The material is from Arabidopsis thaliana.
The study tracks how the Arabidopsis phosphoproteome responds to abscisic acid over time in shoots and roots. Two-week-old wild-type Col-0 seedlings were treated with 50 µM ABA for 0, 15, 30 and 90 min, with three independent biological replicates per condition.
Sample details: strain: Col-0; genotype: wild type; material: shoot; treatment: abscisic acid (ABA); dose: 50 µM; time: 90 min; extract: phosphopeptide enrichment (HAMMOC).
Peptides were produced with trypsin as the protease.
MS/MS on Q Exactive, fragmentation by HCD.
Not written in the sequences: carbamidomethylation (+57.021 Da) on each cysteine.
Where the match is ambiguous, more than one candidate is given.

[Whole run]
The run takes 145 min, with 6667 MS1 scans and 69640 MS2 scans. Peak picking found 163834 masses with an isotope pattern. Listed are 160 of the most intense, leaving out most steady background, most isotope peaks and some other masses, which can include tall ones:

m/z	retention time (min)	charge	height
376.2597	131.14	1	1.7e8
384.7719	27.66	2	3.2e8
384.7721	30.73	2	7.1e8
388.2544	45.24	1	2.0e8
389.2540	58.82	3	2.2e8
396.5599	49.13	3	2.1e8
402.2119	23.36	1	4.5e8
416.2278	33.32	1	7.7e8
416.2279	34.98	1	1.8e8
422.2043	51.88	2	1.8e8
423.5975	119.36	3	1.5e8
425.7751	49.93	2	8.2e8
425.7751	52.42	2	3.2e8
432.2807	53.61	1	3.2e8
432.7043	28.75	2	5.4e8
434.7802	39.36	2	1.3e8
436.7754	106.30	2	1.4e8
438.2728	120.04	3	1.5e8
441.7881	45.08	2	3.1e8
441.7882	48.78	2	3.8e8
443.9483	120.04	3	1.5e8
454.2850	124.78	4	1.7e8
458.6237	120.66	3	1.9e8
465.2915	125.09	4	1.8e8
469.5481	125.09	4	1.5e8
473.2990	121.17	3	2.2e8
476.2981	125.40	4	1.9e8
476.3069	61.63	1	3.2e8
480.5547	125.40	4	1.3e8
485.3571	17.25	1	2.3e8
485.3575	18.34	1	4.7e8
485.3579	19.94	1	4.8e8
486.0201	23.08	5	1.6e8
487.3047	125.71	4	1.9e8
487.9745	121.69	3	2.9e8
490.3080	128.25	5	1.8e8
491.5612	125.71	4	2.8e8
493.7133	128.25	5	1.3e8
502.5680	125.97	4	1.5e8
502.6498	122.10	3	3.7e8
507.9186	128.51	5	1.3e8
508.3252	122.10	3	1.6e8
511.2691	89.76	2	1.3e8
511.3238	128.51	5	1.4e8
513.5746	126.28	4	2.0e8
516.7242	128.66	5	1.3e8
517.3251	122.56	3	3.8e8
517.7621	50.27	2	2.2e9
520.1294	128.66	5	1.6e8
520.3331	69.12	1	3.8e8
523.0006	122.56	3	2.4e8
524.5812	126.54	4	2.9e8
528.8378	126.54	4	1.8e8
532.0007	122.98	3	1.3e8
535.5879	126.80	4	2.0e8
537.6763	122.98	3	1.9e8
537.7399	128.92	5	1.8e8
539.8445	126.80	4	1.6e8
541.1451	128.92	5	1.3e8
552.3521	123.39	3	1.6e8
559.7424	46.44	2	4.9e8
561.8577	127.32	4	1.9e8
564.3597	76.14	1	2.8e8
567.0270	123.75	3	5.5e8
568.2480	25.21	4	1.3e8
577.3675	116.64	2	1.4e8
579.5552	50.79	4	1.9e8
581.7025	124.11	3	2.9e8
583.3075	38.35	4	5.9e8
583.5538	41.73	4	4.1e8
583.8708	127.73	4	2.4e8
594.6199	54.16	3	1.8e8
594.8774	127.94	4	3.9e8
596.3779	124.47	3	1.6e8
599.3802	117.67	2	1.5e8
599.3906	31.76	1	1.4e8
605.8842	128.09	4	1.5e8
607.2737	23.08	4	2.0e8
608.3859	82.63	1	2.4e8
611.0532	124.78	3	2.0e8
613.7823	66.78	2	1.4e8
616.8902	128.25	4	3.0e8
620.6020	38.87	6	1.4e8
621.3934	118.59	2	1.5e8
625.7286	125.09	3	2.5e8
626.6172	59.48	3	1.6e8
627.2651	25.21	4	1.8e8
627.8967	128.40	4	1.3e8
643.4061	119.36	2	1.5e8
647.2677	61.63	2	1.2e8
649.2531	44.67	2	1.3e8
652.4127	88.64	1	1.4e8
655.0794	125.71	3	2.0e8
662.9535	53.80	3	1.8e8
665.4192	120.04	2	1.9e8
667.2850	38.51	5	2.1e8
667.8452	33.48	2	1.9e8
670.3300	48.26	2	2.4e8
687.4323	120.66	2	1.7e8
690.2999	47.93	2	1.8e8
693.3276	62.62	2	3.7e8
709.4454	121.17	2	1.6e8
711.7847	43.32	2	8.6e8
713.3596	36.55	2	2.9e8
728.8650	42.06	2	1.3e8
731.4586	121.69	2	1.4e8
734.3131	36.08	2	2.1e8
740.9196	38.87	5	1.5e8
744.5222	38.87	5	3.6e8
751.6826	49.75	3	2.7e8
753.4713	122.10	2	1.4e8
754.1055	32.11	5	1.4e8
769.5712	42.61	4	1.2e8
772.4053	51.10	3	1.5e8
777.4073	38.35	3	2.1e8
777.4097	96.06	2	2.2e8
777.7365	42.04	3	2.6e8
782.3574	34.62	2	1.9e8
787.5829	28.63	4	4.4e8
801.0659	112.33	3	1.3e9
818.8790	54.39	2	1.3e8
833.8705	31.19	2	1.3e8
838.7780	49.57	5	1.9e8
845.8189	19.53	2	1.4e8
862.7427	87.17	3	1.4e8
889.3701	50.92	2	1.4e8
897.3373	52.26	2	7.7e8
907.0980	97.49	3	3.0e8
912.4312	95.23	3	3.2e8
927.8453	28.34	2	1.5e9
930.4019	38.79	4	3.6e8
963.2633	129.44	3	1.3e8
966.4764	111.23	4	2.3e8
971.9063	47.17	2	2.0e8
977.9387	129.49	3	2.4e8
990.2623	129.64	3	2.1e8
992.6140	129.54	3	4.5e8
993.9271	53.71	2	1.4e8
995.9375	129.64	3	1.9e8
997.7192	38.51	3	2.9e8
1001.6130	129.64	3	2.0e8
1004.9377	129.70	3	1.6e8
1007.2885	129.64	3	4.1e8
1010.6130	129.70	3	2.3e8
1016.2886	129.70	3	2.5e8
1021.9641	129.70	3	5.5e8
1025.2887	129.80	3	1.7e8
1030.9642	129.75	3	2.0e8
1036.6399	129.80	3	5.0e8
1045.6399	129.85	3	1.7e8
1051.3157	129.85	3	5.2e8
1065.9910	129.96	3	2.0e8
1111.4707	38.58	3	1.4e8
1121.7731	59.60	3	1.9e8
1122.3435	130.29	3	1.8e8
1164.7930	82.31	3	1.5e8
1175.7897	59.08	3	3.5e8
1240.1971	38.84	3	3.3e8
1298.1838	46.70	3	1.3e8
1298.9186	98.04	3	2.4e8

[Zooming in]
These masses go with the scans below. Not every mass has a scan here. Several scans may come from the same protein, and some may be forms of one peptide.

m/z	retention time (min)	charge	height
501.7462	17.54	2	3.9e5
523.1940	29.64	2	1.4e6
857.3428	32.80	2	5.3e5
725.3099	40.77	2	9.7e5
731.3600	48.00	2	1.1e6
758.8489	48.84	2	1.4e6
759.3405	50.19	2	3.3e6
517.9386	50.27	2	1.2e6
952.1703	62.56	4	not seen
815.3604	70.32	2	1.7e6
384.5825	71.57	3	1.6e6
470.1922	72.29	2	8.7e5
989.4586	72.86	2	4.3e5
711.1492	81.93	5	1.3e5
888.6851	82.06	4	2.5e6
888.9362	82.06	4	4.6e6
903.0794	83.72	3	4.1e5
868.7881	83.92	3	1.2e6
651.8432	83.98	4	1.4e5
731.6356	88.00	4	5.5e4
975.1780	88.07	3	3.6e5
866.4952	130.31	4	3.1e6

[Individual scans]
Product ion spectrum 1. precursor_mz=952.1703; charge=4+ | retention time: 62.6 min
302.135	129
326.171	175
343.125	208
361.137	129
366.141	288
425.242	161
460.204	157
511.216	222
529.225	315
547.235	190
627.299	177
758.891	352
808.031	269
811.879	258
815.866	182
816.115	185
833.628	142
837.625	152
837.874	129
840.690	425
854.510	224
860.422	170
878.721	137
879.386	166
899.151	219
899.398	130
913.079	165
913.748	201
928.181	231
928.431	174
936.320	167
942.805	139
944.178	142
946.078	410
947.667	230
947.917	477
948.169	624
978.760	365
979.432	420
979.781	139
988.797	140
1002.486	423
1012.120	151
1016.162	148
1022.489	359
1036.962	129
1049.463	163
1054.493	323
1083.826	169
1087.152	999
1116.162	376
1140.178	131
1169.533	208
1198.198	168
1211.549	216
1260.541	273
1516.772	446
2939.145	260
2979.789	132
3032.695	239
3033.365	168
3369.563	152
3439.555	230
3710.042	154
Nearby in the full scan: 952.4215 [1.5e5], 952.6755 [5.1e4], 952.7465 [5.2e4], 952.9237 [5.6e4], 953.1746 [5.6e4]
Matched peaks: 1002.49 [y10]; 811.88 [y15(2+)]; 1260.54 [y23(2+)]; 840.69 [y23(3+)]; 978.76 [y27(3+)]; 1087.15 [y30(3+) +PEV]; 1116.16 [y31(3+) +S]; 302.14 [b3 +VDS]; 460.20 [b5 +SA]; 547.24 [b6 +S]; 979.43 [y18-17(2+)]; 1211.55 [y23-98(2+)]; 529.23 [b6-18]; 947.67 [precursor-18(4+)]; 947.92 [precursor-17(4+)]; 326.17 [int(PEV)]; 361.14 [int(DSSA)]; 425.24 [int(PEVV)]; 627.30 [int(PEVVSD)]; 948.17 [precursor-17(4+)+i]
Top candidate: VDSSASPEVVSDLPPSS(ph)PKGS(ph)PDRHDPSTSSPSPSR
Probability correct: 35%
Alternatives: VDSSASPEVVSDLPPS(ph)S(ph)PKGSPDRHDPSTSSPSPSR (confidence 10%); VDSSASPEVVSDLPPS(ph)SPKGS(ph)PDRHDPSTSSPSPSR (confidence 10%); anything else (confidence 45%)
The peaks do not settle the modification site.
Source protein: Protein VASCULAR ASSOCIATED DEATH 1, chloroplastic (VAD1, F4HVW5), if the peptide is right

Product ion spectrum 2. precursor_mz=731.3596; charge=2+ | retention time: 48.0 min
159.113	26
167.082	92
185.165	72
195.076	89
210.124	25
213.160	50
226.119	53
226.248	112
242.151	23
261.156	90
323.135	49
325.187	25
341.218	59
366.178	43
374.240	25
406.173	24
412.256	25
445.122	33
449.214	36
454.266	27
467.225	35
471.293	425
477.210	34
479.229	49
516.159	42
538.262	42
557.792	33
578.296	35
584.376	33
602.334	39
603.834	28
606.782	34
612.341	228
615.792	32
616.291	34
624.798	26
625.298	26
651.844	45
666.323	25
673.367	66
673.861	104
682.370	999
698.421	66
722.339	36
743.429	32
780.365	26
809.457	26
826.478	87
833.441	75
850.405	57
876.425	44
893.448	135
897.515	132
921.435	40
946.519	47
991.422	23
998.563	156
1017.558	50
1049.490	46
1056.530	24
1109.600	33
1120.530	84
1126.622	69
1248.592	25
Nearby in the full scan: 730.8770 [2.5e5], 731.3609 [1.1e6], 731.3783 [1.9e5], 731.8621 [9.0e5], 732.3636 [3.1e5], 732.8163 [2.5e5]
Matched peaks: 261.16 [y2 +NK]; 374.24 [y3 +L]; 471.29 [y4 +P]; 584.38 [y5 +L]; 698.42 [y6 +N]; 826.48 [y7 +Q]; 897.52 [y8 +A]; 998.56 [y9 +T]; 1126.62 [y10 +Q]; 612.34 [y11(2+) +P]; 991.42 [b9]; 454.27 [y4-17]; 809.46 [y7-17]; 1109.60 [y10-17]; 603.83 [y11-17(2+)]; 366.18 [b4-98]; 467.23 [b5-98]; 538.26 [b6-98]; 666.32 [b7-98]; 780.37 [b8-98]; 893.45 [b9-98]; 682.37 [precursor-98(2+)]; 226.12 [int(PQ)]; 325.19 [int(NLP)]
Top candidate: AS(ph)PQTAQNLPLNK
Probability correct: 99%
Source protein: GATA transcription factor 28 (GATA28, Q8H1G0)

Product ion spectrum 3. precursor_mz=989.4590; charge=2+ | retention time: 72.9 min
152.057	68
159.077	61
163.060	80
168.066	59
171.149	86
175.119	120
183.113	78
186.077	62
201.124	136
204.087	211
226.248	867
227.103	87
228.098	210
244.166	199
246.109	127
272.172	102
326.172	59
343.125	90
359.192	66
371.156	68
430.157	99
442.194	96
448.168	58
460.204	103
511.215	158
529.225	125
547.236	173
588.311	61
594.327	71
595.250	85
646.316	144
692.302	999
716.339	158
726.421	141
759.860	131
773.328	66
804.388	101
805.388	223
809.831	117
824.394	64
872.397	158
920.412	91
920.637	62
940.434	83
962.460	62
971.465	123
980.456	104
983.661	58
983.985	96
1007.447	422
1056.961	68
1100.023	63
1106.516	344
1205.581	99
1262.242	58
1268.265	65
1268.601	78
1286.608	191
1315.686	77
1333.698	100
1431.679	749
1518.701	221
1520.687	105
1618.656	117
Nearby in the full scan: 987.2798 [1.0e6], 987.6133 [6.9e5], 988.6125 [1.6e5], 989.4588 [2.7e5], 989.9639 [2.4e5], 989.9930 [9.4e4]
Matched peaks: 244.17 [y2 +PK]; 595.25 [y5 +PSS(ph)]; 692.30 [y6 +P]; 805.39 [y7 +L]; 920.41 [y8 +D]; 1007.45 [y9 +S]; 1106.52 [y10 +V]; 1205.58 [y11 +V]; 1431.68 [y13 +PE]; 716.34 [y13(2+)]; 1518.70 [y14 +S]; 759.86 [y14(2+)]; 460.20 [b5]; 547.24 [b6 +S]; 773.33 [b8 +PE]; 872.40 [b9 +V]; 971.47 [b10 +V]; 1286.61 [b13 +SDL]; 594.33 [y6-98]; 1333.70 [y13-98]; 371.16 [b4-18]; 442.19 [b5-18]; 529.23 [b6-18]; 1268.60 [b13-18]; 980.46 [precursor-18(2+)]; 159.08 [int(SA)]; 227.10 [int(PE)]; 228.10 [int(SSA-18)]; 246.11 [int(SSA)]; 326.17 [int(PEV)]
Top candidate: VDSSASPEVVSDLPPSS(ph)PK
Probability correct: 85%
Alternatives: VDSSASPEVVSDLPPS(ph)SPK (confidence 10%)
The peaks do not settle the modification site.
Source protein: Protein VASCULAR ASSOCIATED DEATH 1, chloroplastic (VAD1, F4HVW5)

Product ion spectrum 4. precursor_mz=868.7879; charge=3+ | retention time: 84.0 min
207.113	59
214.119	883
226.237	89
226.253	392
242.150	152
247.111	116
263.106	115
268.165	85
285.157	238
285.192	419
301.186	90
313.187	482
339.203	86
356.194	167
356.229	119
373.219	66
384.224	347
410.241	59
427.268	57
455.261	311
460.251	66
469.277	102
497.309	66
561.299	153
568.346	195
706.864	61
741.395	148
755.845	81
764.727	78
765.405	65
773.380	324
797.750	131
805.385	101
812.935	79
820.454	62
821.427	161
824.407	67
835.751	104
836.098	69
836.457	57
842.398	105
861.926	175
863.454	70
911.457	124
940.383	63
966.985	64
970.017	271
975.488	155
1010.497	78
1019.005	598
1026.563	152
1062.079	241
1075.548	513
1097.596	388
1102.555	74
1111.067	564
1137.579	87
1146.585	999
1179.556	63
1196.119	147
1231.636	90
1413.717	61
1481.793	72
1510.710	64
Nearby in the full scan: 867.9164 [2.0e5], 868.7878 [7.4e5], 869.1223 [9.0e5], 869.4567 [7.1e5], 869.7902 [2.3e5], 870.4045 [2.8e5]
Matched peaks: 373.22 [y3 +PTR]; 460.25 [y4 +S]; 561.30 [y5 +T]; 773.38 [y7 +PD]; 940.38 [y8 +S(ph)]; 755.85 [y13(2+)]; 805.39 [y14(2+) +V]; 861.93 [y15(2+) +L]; 911.46 [y16(2+) +V]; 975.49 [y17(2+) +Q]; 1019.01 [y18(2+) +S]; 1075.55 [y19(2+) +L]; 1111.07 [y20(2+) +A]; 1146.59 [y21(2+) +A]; 1196.12 [y22(2+) +V]; 797.75 [y22(3+)]; 1231.64 [y23(2+) +A]; 821.43 [y23(3+)]; 214.12 [b3 +AAA]; 313.19 [b4 +V]; 384.22 [b5 +A]; 455.26 [b6 +A]; 568.35 [b7 +L]; 356.19 [y3-17]; 842.40 [y8-98]; 706.86 [y13-98(2+)]; 812.94 [y15-98(2+)]; 970.02 [y18-98(2+)]; 1010.50 [y18-17(2+)]; 1026.56 [y19-98(2+)]; 1062.08 [y20-98(2+)]; 1102.56 [y20-17(2+)]; 1097.60 [y21-98(2+)]; 1137.58 [y21-18(2+)]; 285.19 [a4]; 356.23 [a5]; 427.27 [a6]; 242.15 [int(AAV)]
Top candidate: AAAVAALSQVLVAENKKS(ph)PDTSPTR
Probability correct: 99%
Source protein: Villin-2 (VLN2, O81644)

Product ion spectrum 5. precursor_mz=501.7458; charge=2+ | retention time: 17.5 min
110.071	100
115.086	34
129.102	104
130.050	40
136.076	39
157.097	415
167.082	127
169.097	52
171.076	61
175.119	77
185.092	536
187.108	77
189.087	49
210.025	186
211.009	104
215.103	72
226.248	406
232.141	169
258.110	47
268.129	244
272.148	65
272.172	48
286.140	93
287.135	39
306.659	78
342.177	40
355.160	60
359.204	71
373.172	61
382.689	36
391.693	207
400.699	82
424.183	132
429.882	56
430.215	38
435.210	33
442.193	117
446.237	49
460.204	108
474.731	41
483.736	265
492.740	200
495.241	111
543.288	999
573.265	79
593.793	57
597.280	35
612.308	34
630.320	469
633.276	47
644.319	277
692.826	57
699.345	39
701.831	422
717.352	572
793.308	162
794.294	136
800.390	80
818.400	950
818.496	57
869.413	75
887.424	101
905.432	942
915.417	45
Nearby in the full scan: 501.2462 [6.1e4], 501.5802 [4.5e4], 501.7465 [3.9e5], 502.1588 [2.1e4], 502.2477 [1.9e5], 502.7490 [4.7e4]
Matched peaks: 175.12 [y1 +R]; 359.20 [y3 +PS]; 446.24 [y4 +S]; 543.29 [y5 +P]; 272.15 [y5(2+)]; 630.32 [y6 +S]; 717.35 [y7 +S]; 818.40 [y8 +T]; 905.43 [y9 +S]; 185.09 [b2 +PS]; 286.14 [b3 +T]; 373.17 [b4 +S]; 460.20 [b5 +S]; 342.18 [y3-17]; 612.31 [y6-18]; 306.66 [y6-18(2+)]; 699.35 [y7-18]; 800.39 [y8-18]; 400.70 [y8-18(2+)]; 887.42 [y9-18]; 167.08 [b2-18]; 268.13 [b3-18]; 355.16 [b4-18]; 442.19 [b5-18]; 157.10 [a2]; 492.74 [precursor-18(2+)]; 171.08 [int(ST-18)]; 189.09 [int(ST)]
Top candidate: PSTSSPSPSR
Probability correct: 99%
Source protein: Protein VASCULAR ASSOCIATED DEATH 1, chloroplastic (VAD1, F4HVW5)

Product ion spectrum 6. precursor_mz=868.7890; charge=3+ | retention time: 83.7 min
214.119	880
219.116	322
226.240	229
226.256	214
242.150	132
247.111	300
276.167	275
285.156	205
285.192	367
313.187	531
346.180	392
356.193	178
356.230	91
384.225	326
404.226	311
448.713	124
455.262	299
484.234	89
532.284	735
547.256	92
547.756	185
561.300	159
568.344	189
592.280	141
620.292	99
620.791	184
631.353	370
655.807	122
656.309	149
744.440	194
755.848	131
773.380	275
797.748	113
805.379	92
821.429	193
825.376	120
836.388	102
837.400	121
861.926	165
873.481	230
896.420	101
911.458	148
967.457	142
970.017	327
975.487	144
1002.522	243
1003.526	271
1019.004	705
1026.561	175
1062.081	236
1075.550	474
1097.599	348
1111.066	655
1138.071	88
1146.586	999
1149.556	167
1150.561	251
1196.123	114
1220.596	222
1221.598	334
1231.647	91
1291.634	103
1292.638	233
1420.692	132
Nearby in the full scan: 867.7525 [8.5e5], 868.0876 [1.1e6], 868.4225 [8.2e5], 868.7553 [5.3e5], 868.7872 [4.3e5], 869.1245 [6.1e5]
The same precursor as scan 4 and at about the same time. Shared peaks include that scan's y18(2+), y19(2+), y20(2+), y21(2+), y22(2+), y22(3+), y23(2+) and y23(3+).
Matched peaks: 276.17 [y2 +TR]; 561.30 [y5 +TSP]; 773.38 [y7 +PD]; 655.81 [y11(2+)]; 755.85 [y13(2+) +AE]; 805.38 [y14(2+) +V]; 861.93 [y15(2+) +L]; 911.46 [y16(2+) +V]; 975.49 [y17(2+) +Q]; 1019.00 [y18(2+) +S]; 1075.55 [y19(2+) +L]; 1111.07 [y20(2+) +A]; 1146.59 [y21(2+) +A]; 1196.12 [y22(2+) +V]; 797.75 [y22(3+)]; 1231.65 [y23(2+) +A]; 821.43 [y23(3+)]; 214.12 [b3 +AAA]; 313.19 [b4 +V]; 384.23 [b5 +A]; 455.26 [b6 +A]; 568.34 [b7 +L]; 356.19 [y3-17]; 970.02 [y18-98(2+)]; 1026.56 [y19-98(2+)]; 1062.08 [y20-98(2+)]; 1097.60 [y21-98(2+)]; 1138.07 [y21-17(2+)]; 285.19 [a4]; 356.23 [a5]; 242.15 [int(AAV)]; 656.31 [y11(2+)+i]
Top candidate: AAAVAALSQVLVAENKKS(ph)PDTSPTR
Probability correct: 99%
Source protein: Villin-2 (VLN2, O81644)
Probable second peptide in the scan: M(ox)VVSTYQAASGAGAAAM(ox)EELVQQTR/3 at m/z 867.75, with 247.11 [b2]; 346.18 [b3]; 404.23 [y3]; 532.28 [y4]; 631.35 [y5]; 744.44 [y6]; 825.38 [b7]; 873.48 [y7]; 896.42 [b8]; 967.46 [b9]; 1002.52 [y8]; 1149.56 [y9]; 1220.60 [y10]; 1291.63 [y11]

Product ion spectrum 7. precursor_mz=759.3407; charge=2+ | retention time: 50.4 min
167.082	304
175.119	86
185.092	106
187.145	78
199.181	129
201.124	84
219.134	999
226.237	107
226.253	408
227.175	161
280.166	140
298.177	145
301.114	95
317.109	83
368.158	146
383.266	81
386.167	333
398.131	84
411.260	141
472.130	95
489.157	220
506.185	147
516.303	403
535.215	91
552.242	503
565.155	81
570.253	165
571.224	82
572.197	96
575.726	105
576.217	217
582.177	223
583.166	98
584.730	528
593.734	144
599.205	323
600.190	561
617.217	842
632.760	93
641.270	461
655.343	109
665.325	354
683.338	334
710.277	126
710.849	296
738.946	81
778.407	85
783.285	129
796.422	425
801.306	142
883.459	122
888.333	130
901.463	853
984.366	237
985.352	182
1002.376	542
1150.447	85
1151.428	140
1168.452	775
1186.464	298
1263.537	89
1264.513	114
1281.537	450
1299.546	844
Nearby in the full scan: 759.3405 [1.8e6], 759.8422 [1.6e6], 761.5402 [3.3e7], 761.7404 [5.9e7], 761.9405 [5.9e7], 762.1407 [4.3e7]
Matched peaks: 219.13 [y2 +IS]; 516.30 [y5 +PSL]; 901.46 [y9]; 317.11 [b3 +DSN]; 489.16 [b5 +N(deam)G]; 617.22 [b6 +Q]; 801.31 [b8 +PS]; 888.33 [b9 +S]; 1002.38 [b10 +N]; 1186.46 [b12 +PS]; 1299.55 [b13 +L]; 201.12 [y2-18]; 883.46 [y9-18]; 472.13 [b5-17]; 599.21 [b6-18]; 600.19 [b6-17]; 783.29 [b8-18]; 984.37 [b10-18]; 985.35 [b10-17]; 1168.45 [b12-18]; 1281.54 [b13-18]; 167.08 [int(PS-18)]; 185.09 [int(PS)]; 199.18 [int(LI-28)]; 227.18 [int(LI)]; 280.17 [int(PSL-18)]; 298.18 [int(PSL)]; 301.11 [int(N(deam)GQ)]; 386.17 [int(PSSN)]; 411.26 [int(PSLI)]; 570.25 [int(PSSNPS)]
Top candidate: DSNN(deam)GQPSSNPSLIS
Probability correct: 85%
Alternatives: DSN(deam)NGQPSSNPSLIS (confidence 10%)
The peaks do not settle the modification site.
Source protein: RNA-binding protein BRN1 (BRN1, Q8LFS6)

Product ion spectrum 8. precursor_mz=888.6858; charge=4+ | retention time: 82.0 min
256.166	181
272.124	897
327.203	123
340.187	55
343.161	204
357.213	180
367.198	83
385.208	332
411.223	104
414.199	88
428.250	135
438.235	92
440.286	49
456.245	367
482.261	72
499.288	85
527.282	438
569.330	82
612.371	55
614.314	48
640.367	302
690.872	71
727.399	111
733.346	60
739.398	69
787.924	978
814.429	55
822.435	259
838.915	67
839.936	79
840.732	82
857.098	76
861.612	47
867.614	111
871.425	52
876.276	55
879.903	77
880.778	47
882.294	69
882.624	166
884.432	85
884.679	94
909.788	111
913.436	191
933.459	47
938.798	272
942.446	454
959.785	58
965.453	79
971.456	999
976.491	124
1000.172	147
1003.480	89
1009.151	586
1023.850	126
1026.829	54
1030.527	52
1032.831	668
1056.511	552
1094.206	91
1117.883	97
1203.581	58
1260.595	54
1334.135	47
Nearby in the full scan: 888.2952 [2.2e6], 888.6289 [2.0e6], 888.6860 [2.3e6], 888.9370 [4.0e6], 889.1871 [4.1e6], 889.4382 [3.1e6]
Matched peaks: 1030.53 [y10]; 690.87 [y13(2+) +PPR]; 739.40 [y14(2+) +P]; 787.92 [y15(2+) +P]; 871.43 [y16(2+) +S(ph)]; 1203.58 [y23(2+)]; 1260.60 [y24(2+) +N]; 840.73 [y24(3+)]; 1334.14 [y25(2+) +F]; 913.44 [y26(3+) +A]; 942.45 [y27(3+) +S]; 971.46 [y28(3+) +S]; 1009.15 [y29(3+) +L]; 1032.83 [y30(3+) +A]; 1056.51 [y31(3+) +A]; 1094.21 [y32(3+) +L]; 1117.88 [y33(3+) +A]; 272.12 [b3 +AEA]; 385.21 [b4 +L]; 456.25 [b5 +A]; 527.28 [b6 +A]; 640.37 [b7 +L]; 727.40 [b8 +S]; 814.43 [b9 +S]; 822.44 [y16-98(2+)]; 367.20 [b4-18]; 438.24 [b5-18]; 357.21 [a4]; 428.25 [a5]; 499.29 [a6]; 612.37 [a7]; 884.43 [precursor-17(4+)]; 256.17 [int(ALA)]; 327.20 [int(ALAA)]; 884.68 [precursor-17(4+)+i]
Top candidate: AEALAALSSAFNSSSSSTKS(ph)PPPPRPVGTSQASQR
Probability correct: 98%
Source protein: Villin-2 (VLN2, O81644)

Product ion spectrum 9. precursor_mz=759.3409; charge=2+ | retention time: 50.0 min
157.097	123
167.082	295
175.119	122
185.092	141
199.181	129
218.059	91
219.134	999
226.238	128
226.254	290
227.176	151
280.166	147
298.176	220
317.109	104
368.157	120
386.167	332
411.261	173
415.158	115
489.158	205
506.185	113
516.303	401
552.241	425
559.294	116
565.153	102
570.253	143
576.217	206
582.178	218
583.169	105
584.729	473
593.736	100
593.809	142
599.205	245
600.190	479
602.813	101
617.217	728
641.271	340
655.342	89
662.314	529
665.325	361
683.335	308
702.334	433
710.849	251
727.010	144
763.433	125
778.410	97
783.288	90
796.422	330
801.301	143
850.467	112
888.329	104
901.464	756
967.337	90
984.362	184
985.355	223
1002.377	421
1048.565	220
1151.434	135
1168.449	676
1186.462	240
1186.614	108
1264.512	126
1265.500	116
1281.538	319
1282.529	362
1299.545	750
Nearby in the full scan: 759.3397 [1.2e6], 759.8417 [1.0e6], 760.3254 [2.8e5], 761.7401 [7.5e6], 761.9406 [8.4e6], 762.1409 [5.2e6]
The same precursor as scan 7 and at about the same time. The peaks in common include that scan's b8, b9, b10, b12, b13, y2, y5 and y9.
Matched peaks: 219.13 [y2 +IS]; 516.30 [y5 +PSL]; 901.46 [y9]; 317.11 [b3 +DSN]; 489.16 [b5 +N(deam)G]; 617.22 [b6 +Q]; 801.30 [b8 +PS]; 888.33 [b9 +S]; 1002.38 [b10 +N]; 1186.46 [b12 +PS]; 1299.55 [b13 +L]; 599.21 [b6-18]; 600.19 [b6-17]; 783.29 [b8-18]; 984.36 [b10-18]; 985.36 [b10-17]; 1168.45 [b12-18]; 1281.54 [b13-18]; 1282.53 [b13-17]; 157.10 [int(PS-28)]; 167.08 [int(PS-18)]; 185.09 [int(PS)]; 199.18 [int(LI-28)]; 227.18 [int(LI)]; 280.17 [int(PSL-18)]; 298.18 [int(PSL)]; 386.17 [int(PSSN)]; 411.26 [int(PSLI)]; 415.16 [int(NN(deam)GQ)]; 570.25 [int(PSSNPS)]
Top candidate: DSNN(deam)GQPSSNPSLIS
Probability correct: 95%
Source protein: RNA-binding protein BRN1 (BRN1, Q8LFS6)

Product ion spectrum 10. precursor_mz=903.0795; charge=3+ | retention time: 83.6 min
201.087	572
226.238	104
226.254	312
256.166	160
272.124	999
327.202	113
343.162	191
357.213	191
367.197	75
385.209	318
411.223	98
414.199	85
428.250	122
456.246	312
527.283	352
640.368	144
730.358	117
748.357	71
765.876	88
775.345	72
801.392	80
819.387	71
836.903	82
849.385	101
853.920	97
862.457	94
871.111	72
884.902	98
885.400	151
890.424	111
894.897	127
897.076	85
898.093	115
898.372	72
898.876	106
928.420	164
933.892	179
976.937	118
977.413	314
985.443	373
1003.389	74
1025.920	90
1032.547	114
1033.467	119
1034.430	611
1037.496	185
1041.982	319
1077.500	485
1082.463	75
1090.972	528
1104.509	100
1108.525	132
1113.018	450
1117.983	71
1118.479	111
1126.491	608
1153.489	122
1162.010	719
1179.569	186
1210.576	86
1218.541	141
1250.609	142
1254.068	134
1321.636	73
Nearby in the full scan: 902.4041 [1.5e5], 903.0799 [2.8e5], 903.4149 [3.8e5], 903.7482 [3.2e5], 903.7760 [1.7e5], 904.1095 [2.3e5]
Matched peaks: 1003.39 [y8]; 898.37 [y15(2+)]; 933.89 [y16(2+) +A]; 977.41 [y17(2+) +S]; 1034.43 [y18(2+) +N]; 1090.97 [y19(2+) +L]; 1126.49 [y20(2+) +A]; 1162.01 [y21(2+) +A]; 1218.54 [y22(2+) +L]; 1254.07 [y23(2+) +A]; 201.09 [b2 +AE]; 272.12 [b3 +A]; 385.21 [b4 +L]; 456.25 [b5 +A]; 527.28 [b6 +A]; 640.37 [b7 +L]; 849.39 [y15-98(2+)]; 884.90 [y16-98(2+)]; 928.42 [y17-98(2+)]; 985.44 [y18-98(2+)]; 1025.92 [y18-17(2+)]; 1041.98 [y19-98(2+)]; 1082.46 [y19-17(2+)]; 1077.50 [y20-98(2+)]; 1117.98 [y20-17(2+)]; 1113.02 [y21-98(2+)]; 1153.49 [y21-17(2+)]; 367.20 [b4-18]; 357.21 [a4]; 428.25 [a5]; 897.08 [precursor-18(3+)]; 256.17 [int(ALA)]; 327.20 [int(ALAA)]; 885.40 [y16-98(2+)+i]; 898.88 [y15(2+)+i]; 1118.48 [y20-17(2+)+i]
Top candidate: AEALAALNSAFNSSSNRPAYS(ph)SQDR
Probability correct: 55%
Alternatives: AEALAALNSAFNSSSNRPAYSS(ph)QDR (confidence 35%); anything else (confidence 10%)
The peaks do not settle the modification site.
Source protein: Villin-2 (VLN2, O81644)

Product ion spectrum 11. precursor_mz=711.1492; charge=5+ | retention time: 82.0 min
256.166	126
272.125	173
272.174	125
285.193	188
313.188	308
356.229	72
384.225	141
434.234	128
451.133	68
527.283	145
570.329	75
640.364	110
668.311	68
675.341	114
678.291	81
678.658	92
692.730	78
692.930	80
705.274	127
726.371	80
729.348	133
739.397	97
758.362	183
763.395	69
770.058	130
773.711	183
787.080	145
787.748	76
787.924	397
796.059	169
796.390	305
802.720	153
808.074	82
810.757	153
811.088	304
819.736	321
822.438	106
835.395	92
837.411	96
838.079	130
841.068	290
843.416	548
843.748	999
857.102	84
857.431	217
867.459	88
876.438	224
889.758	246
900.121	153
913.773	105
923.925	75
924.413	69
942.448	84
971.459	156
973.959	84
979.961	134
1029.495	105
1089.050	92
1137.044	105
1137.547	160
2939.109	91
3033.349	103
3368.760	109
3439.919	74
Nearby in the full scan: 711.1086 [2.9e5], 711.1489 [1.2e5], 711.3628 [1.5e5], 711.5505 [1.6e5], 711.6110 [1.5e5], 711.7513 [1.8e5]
Same neutral mass as scan 8, in a different charge state and at about the same time. Recurring here: that scan's b3, b6, b7, y14(2+), y15(2+), y27(3+) and y28(3+).
Matched peaks: 739.40 [y14(2+)]; 787.92 [y15(2+) +P]; 773.71 [y22(3+)]; 802.72 [y23(3+) +S]; 889.76 [y25(3+) +FN]; 942.45 [y27(3+) +SA]; 971.46 [y28(3+) +S]; 272.13 [b3 +AEA]; 527.28 [b6 +LAA]; 640.36 [b7 +L]; 822.44 [y16-98(2+)]; 867.46 [b10-18]; 256.17 [int(ALA)]
Top candidate: AEALAALSSAFNSSSSSTKS(ph)PPPPRPVGTSQASQR
Probability correct: 80%
Alternatives: anything else (confidence 20%)
Source protein: Villin-2 (VLN2, O81644), if the peptide is right

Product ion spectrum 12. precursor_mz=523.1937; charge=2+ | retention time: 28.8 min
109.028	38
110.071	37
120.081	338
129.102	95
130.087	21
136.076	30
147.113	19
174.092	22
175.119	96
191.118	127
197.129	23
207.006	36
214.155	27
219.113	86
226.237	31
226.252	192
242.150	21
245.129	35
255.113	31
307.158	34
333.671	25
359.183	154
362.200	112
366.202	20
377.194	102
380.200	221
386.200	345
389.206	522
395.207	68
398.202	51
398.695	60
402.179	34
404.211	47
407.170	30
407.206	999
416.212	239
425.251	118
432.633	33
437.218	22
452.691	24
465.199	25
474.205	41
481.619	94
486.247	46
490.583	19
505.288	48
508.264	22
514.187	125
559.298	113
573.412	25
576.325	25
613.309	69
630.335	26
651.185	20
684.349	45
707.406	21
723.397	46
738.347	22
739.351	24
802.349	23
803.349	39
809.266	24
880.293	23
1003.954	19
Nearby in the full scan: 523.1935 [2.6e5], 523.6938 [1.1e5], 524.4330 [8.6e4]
Matched peaks: none made
Top candidate: none found

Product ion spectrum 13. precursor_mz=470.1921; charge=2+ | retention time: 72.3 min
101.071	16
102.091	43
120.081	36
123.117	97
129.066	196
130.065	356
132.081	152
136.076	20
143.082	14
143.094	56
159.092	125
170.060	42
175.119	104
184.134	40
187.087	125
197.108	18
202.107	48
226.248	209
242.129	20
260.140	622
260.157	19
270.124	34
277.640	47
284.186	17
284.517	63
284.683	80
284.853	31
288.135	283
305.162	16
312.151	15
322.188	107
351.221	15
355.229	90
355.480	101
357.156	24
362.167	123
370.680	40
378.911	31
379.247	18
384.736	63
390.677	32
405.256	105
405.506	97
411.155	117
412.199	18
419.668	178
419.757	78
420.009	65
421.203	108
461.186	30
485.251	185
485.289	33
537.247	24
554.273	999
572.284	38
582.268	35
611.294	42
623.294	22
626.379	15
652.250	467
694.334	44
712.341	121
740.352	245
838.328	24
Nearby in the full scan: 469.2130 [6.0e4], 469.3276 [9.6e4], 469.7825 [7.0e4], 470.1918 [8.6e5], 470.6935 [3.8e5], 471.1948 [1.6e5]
Matched peaks: 175.12 [y1 +R]; 322.19 [y2 +F]; 485.25 [y3 +Y]; 652.25 [y4 +S(ph)]; 288.14 [b3 +VMG]; 305.16 [y2-17]; 554.27 [y4-98]; 277.64 [y4-98(2+)]; 611.29 [y5-98]; 270.12 [b3-18]; 357.16 [b4-98]; 260.14 [a3]; 421.20 [precursor-98(2+)]; 461.19 [precursor-18(2+)]; 120.08 [immonium F]; 136.08 [immonium Y]
Top candidate: VMGS(ph)YFR
Probability correct: 60%
Alternatives: anything else (confidence 40%)
Source protein: ADP-ribosyl cyclase/cyclic ADP-ribose hydrolase (C24_LOCUS4718, A0A5S9WMK2), if the peptide is right

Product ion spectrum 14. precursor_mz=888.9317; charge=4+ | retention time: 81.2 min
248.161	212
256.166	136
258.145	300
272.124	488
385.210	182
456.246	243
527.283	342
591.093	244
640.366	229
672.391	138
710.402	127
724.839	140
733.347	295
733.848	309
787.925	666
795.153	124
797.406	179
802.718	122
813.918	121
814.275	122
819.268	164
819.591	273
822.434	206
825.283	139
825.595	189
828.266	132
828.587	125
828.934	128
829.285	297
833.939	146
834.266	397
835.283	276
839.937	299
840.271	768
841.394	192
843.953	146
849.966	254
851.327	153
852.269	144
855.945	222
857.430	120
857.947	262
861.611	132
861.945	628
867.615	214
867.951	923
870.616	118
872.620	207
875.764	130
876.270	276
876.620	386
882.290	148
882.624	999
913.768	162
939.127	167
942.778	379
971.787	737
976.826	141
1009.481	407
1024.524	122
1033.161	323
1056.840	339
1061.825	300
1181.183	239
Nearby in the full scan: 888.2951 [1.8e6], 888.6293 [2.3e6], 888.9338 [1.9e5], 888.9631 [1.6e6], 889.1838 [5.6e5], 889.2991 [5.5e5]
Matched peaks: 787.93 [y15(2+)]; 802.72 [y23(3+)]; 272.12 [b3 +AEA]; 385.21 [b4 +L]; 456.25 [b5 +A]; 527.28 [b6 +A]; 640.37 [b7 +L]; 822.43 [y16-98(2+)]
Top candidate: AEALAALSSAFNSSSSSTKS(ph)PPPPRPVGTSQASQR picked at isotope +1
Probability correct: 40%
Alternatives: anything else (confidence 60%)
Source protein: Villin-2 (VLN2, O81644), if the peptide is right

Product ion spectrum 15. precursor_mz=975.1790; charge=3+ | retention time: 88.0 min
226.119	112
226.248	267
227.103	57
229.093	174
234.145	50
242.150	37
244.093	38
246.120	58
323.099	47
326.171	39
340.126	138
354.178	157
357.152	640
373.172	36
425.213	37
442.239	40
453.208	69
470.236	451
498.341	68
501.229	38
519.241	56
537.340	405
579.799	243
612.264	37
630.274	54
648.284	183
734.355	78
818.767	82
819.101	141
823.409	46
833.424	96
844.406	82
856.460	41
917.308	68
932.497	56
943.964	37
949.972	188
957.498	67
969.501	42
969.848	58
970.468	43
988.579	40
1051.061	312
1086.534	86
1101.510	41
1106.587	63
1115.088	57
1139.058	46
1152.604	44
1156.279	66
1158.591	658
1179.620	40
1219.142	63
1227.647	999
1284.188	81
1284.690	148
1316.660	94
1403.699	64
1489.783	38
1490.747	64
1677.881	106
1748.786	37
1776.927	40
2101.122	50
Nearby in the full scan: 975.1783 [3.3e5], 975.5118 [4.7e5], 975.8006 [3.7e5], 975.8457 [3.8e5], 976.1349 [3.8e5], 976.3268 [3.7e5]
Matched peaks: 498.34 [y4]; 988.58 [y9]; 1489.78 [y14]; 1677.88 [y16 +ST]; 1776.93 [y17 +V]; 2101.12 [y20 +PNI]; 1051.06 [y20(2+)]; 1115.09 [y21(2+) +Q]; 1227.65 [y23(2+) +PQ]; 1284.19 [y24(2+) +L]; 856.46 [y24(3+)]; 229.09 [b2 +NN]; 357.15 [b3 +Q]; 470.24 [b4 +L]; 823.41 [b7 +PQQ]; 1106.59 [y21-17(2+)]; 1219.14 [y23-17(2+)]; 340.13 [b3-17]; 453.21 [b4-17]; 1316.66 [b12-17]; 442.24 [a4]; 969.50 [precursor-17(3+)]; 226.12 [int(PQ)]; 242.15 [int(QL)]; 354.18 [int(PQQ)]; 1284.69 [y24(2+)+i]
Top candidate: NNQLPQQPNIVSTSAEDVSSSTKPLIR
Probability correct: 90%
Source protein: K(+) efflux antiporter 2, chloroplastic (KEA2, O65272)

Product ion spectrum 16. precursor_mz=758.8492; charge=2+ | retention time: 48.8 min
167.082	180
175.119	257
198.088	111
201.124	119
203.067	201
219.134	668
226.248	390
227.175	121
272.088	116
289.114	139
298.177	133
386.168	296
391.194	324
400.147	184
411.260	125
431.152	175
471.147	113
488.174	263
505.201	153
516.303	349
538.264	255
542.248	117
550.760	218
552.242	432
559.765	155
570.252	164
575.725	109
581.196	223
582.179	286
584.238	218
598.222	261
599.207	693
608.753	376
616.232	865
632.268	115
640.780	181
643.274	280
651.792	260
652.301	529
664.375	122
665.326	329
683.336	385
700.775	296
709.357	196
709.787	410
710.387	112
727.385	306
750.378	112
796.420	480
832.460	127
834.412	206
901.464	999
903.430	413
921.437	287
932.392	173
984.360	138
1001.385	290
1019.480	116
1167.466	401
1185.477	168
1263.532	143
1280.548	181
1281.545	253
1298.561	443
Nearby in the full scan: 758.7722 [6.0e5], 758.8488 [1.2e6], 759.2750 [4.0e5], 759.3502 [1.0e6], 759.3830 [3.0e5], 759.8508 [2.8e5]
Compared with scan 7, this peptide measures about 0.98 Da lighter. Recurring here: that scan's y2, y5 and y9. Moved by the same mass: scan 7's b5 to 488.17, b6 to 616.23, b10 to 1001.39, b12 to 1185.48, b13 to 1298.56.
Matched peaks: 219.13 [y2 +IS]; 516.30 [y5 +PSL]; 901.46 [y9]; 203.07 [b2 +DS]; 431.15 [b4 +NN]; 488.17 [b5 +G]; 616.23 [b6 +Q]; 1001.39 [b10]; 1185.48 [b12 +PS]; 1298.56 [b13 +L]; 201.12 [y2-18]; 471.15 [b5-17]; 598.22 [b6-18]; 599.21 [b6-17]; 984.36 [b10-17]; 1167.47 [b12-18]; 1280.55 [b13-18]; 1281.55 [b13-17]; 289.11 [a3]; 298.18 [int(PSL)]; 386.17 [int(PSSN)]; 411.26 [int(PSLI)]; 570.25 [int(PSSNPS)]
Top candidate: DSNNGQPSSNPSLIS
Probability correct: 99%
Source protein: RNA-binding protein BRN1 (BRN1, Q8LFS6)

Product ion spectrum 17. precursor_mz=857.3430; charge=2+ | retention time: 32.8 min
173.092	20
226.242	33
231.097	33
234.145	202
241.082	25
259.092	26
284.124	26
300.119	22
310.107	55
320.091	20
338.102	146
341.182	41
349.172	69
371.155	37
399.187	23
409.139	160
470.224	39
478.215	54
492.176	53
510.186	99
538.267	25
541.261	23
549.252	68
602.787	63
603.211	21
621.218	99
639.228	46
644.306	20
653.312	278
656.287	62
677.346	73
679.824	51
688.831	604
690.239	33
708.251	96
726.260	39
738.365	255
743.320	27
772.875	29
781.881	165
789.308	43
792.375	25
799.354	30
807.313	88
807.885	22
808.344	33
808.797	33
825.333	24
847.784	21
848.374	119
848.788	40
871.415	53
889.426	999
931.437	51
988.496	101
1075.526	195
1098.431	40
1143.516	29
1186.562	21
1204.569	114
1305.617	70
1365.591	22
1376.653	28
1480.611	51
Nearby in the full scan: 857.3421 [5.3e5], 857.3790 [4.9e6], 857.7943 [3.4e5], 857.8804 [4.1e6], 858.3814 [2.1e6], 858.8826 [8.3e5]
Matched peaks: 931.44 [y9]; 1098.43 [y10 +S(ph)]; 259.09 [b2 +EE]; 241.08 [b2-18]; 231.10 [a2]; 808.34 [precursor-98(2+)]
Top candidate: EEEEVS(ph)PAADETEAK
Probability correct: 60%
Alternatives: anything else (confidence 40%)
Source protein: Villin-2 (VLN2, O81644), if the peptide is right

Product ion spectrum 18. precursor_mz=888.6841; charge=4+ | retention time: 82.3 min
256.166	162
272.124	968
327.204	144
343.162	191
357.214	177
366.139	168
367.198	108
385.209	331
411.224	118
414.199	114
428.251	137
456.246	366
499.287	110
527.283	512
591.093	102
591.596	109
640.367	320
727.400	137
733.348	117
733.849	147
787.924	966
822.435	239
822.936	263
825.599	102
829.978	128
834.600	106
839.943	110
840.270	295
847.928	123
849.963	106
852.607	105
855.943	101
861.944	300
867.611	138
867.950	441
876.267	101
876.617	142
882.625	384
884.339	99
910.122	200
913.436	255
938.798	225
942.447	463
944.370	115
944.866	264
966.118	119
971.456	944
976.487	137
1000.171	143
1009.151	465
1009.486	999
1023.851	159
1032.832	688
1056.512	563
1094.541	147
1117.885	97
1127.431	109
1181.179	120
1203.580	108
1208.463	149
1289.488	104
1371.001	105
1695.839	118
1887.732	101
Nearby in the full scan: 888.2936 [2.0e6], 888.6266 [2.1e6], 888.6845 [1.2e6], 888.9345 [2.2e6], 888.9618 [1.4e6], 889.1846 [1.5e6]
Same precursor as scan 8 and at about the same time. Shared peaks include that scan's y23(2+), y26(3+), y27(3+), y28(3+), y29(3+), y30(3+), y31(3+) and y33(3+).
Matched peaks: 787.92 [y15(2+)]; 1203.58 [y23(2+)]; 913.44 [y26(3+) +AFN]; 942.45 [y27(3+) +S]; 971.46 [y28(3+) +S]; 1009.15 [y29(3+) +L]; 1032.83 [y30(3+) +A]; 1056.51 [y31(3+) +A]; 1117.89 [y33(3+) +AL]; 272.12 [b3 +AEA]; 385.21 [b4 +L]; 456.25 [b5 +A]; 527.28 [b6 +A]; 640.37 [b7 +L]; 727.40 [b8 +S]; 822.44 [y16-98(2+)]; 367.20 [b4-18]; 357.21 [a4]; 428.25 [a5]; 499.29 [a6]; 256.17 [int(ALA)]; 327.20 [int(ALAA)]; 822.94 [y16-98(2+)+i]; 1009.49 [y29(3+)+i]
Top candidate: AEALAALSSAFNSSSSSTKS(ph)PPPPRPVGTSQASQR
Probability correct: 80%
Alternatives: anything else (confidence 20%)
Source protein: Villin-2 (VLN2, O81644), if the peptide is right

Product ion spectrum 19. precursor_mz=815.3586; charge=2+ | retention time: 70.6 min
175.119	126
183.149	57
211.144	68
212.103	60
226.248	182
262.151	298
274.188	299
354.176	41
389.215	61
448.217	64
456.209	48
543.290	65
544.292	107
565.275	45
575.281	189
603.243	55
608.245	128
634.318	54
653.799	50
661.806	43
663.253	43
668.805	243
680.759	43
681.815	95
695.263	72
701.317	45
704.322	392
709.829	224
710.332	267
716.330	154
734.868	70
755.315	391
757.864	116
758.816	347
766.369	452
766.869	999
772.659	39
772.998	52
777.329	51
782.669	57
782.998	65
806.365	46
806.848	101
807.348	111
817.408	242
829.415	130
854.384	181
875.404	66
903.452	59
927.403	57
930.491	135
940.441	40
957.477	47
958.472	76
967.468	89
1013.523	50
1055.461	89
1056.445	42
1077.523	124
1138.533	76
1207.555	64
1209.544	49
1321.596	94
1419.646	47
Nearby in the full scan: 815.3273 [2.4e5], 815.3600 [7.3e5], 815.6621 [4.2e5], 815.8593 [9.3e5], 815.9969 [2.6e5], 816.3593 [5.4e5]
Matched peaks: 175.12 [y1 +R]; 262.15 [y2 +S]; 448.22 [y4 +GE]; 608.25 [y5 +C]; 755.32 [y6 +F]; 854.38 [y7 +V]; 967.47 [y8 +L]; 1138.53 [y10 +GN]; 758.82 [y13(2+) +PNS(ph)]; 211.14 [b2 +IP]; 663.25 [b6]; 875.40 [b8 +LV]; 1207.56 [y11-98]; 1321.60 [y12-98]; 709.83 [y13-98(2+)]; 565.28 [b6-98]; 183.15 [a2]; 766.37 [precursor-98(2+)]; 806.85 [precursor-17(2+)]; 710.33 [y13-98(2+)+i]; 807.35 [precursor-17(2+)+i]
Top candidate: IPNS(ph)GNLVFCGESR
Probability correct: 99%
Source protein: Probable inactive receptor kinase At5g67200 (At5g67200, Q93Y06)

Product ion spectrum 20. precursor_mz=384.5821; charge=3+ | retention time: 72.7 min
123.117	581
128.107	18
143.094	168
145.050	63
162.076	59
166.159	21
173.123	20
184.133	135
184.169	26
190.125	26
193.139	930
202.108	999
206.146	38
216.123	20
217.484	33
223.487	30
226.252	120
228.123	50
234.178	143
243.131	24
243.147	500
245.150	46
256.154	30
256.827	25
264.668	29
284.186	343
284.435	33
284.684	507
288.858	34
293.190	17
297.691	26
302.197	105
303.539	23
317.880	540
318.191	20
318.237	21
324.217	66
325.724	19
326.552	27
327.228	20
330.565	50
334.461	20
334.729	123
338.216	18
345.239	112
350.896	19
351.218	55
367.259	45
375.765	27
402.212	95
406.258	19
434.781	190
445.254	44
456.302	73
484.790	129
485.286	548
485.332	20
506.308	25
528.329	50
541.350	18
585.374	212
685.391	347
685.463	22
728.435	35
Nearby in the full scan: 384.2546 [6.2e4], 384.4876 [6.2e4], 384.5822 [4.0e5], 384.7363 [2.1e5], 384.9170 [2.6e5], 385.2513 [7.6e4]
Matched peaks: none made
Top candidate: unassigned

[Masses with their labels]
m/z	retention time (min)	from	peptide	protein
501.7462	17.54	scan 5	PSTSSPSPSR	VAD1
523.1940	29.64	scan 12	unassigned	-
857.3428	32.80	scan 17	EEEEVS(ph)PAADETEAK (uncertain)	VLN2, if the peptide is right
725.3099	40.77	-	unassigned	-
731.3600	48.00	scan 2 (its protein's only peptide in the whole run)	AS(ph)PQTAQNLPLNK	GATA28 (rests on one peptide)
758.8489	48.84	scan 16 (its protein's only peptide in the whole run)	DSNNGQPSSNPSLIS	BRN1 (rests on one peptide)
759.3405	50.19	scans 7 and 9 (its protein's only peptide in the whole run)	DSNN(deam)GQPSSNPSLIS	BRN1 (rests on one peptide)
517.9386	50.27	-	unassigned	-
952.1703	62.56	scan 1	VDSSASPEVVSDLPPSS(ph)PKGS(ph)PDRHDPSTSSPSPSR (only a guess)	VAD1, if the peptide is right
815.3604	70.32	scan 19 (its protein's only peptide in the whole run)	IPNS(ph)GNLVFCGESR	At5g67200 (rests on one peptide)
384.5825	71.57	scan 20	unassigned	-
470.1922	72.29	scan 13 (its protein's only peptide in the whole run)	VMGS(ph)YFR (uncertain)	ADP-ribosyl cyclase/cyclic ADP-ribose hydrolase (A0A5S9WMK2), if the peptide is right (rests on one peptide)
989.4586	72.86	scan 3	VDSSASPEVVSDLPPSS(ph)PK (site uncertain)	VAD1
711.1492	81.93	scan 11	AEALAALSSAFNSSSSSTKS(ph)PPPPRPVGTSQASQR (uncertain)	VLN2, if the peptide is right
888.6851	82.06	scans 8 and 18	AEALAALSSAFNSSSSSTKS(ph)PPPPRPVGTSQASQR	VLN2
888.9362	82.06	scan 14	AEALAALSSAFNSSSSSTKS(ph)PPPPRPVGTSQASQR picked at isotope +1 (only a guess)	VLN2, if the peptide is right
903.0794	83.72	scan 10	AEALAALNSAFNSSSNRPAYS(ph)SQDR (site uncertain)	VLN2
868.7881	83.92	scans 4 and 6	AAAVAALSQVLVAENKKS(ph)PDTSPTR	VLN2
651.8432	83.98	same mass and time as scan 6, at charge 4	AAAVAALSQVLVAENKKS(ph)PDTSPTR	VLN2
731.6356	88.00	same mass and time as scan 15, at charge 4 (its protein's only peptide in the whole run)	NNQLPQQPNIVSTSAEDVSSSTKPLIR	KEA2 (rests on one peptide)
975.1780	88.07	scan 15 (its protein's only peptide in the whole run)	NNQLPQQPNIVSTSAEDVSSSTKPLIR	KEA2 (rests on one peptide)
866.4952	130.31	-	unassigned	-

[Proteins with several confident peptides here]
- Scans 3 and 5: 2 peptides of Protein VASCULAR ASSOCIATED DEATH 1, chloroplastic (VAD1, F4HVW5). These scans cover residues 22-40 and 48-57 of its 598 residues. Scan 1 may belong here too.
- Scans 4, 6, 8 and 10: 3 peptides of Villin-2 (VLN2, O81644). These scans cover residues 758-782 and 794-853 of its 976 residues. Scans 11, 14, 17 and 18 may belong here too.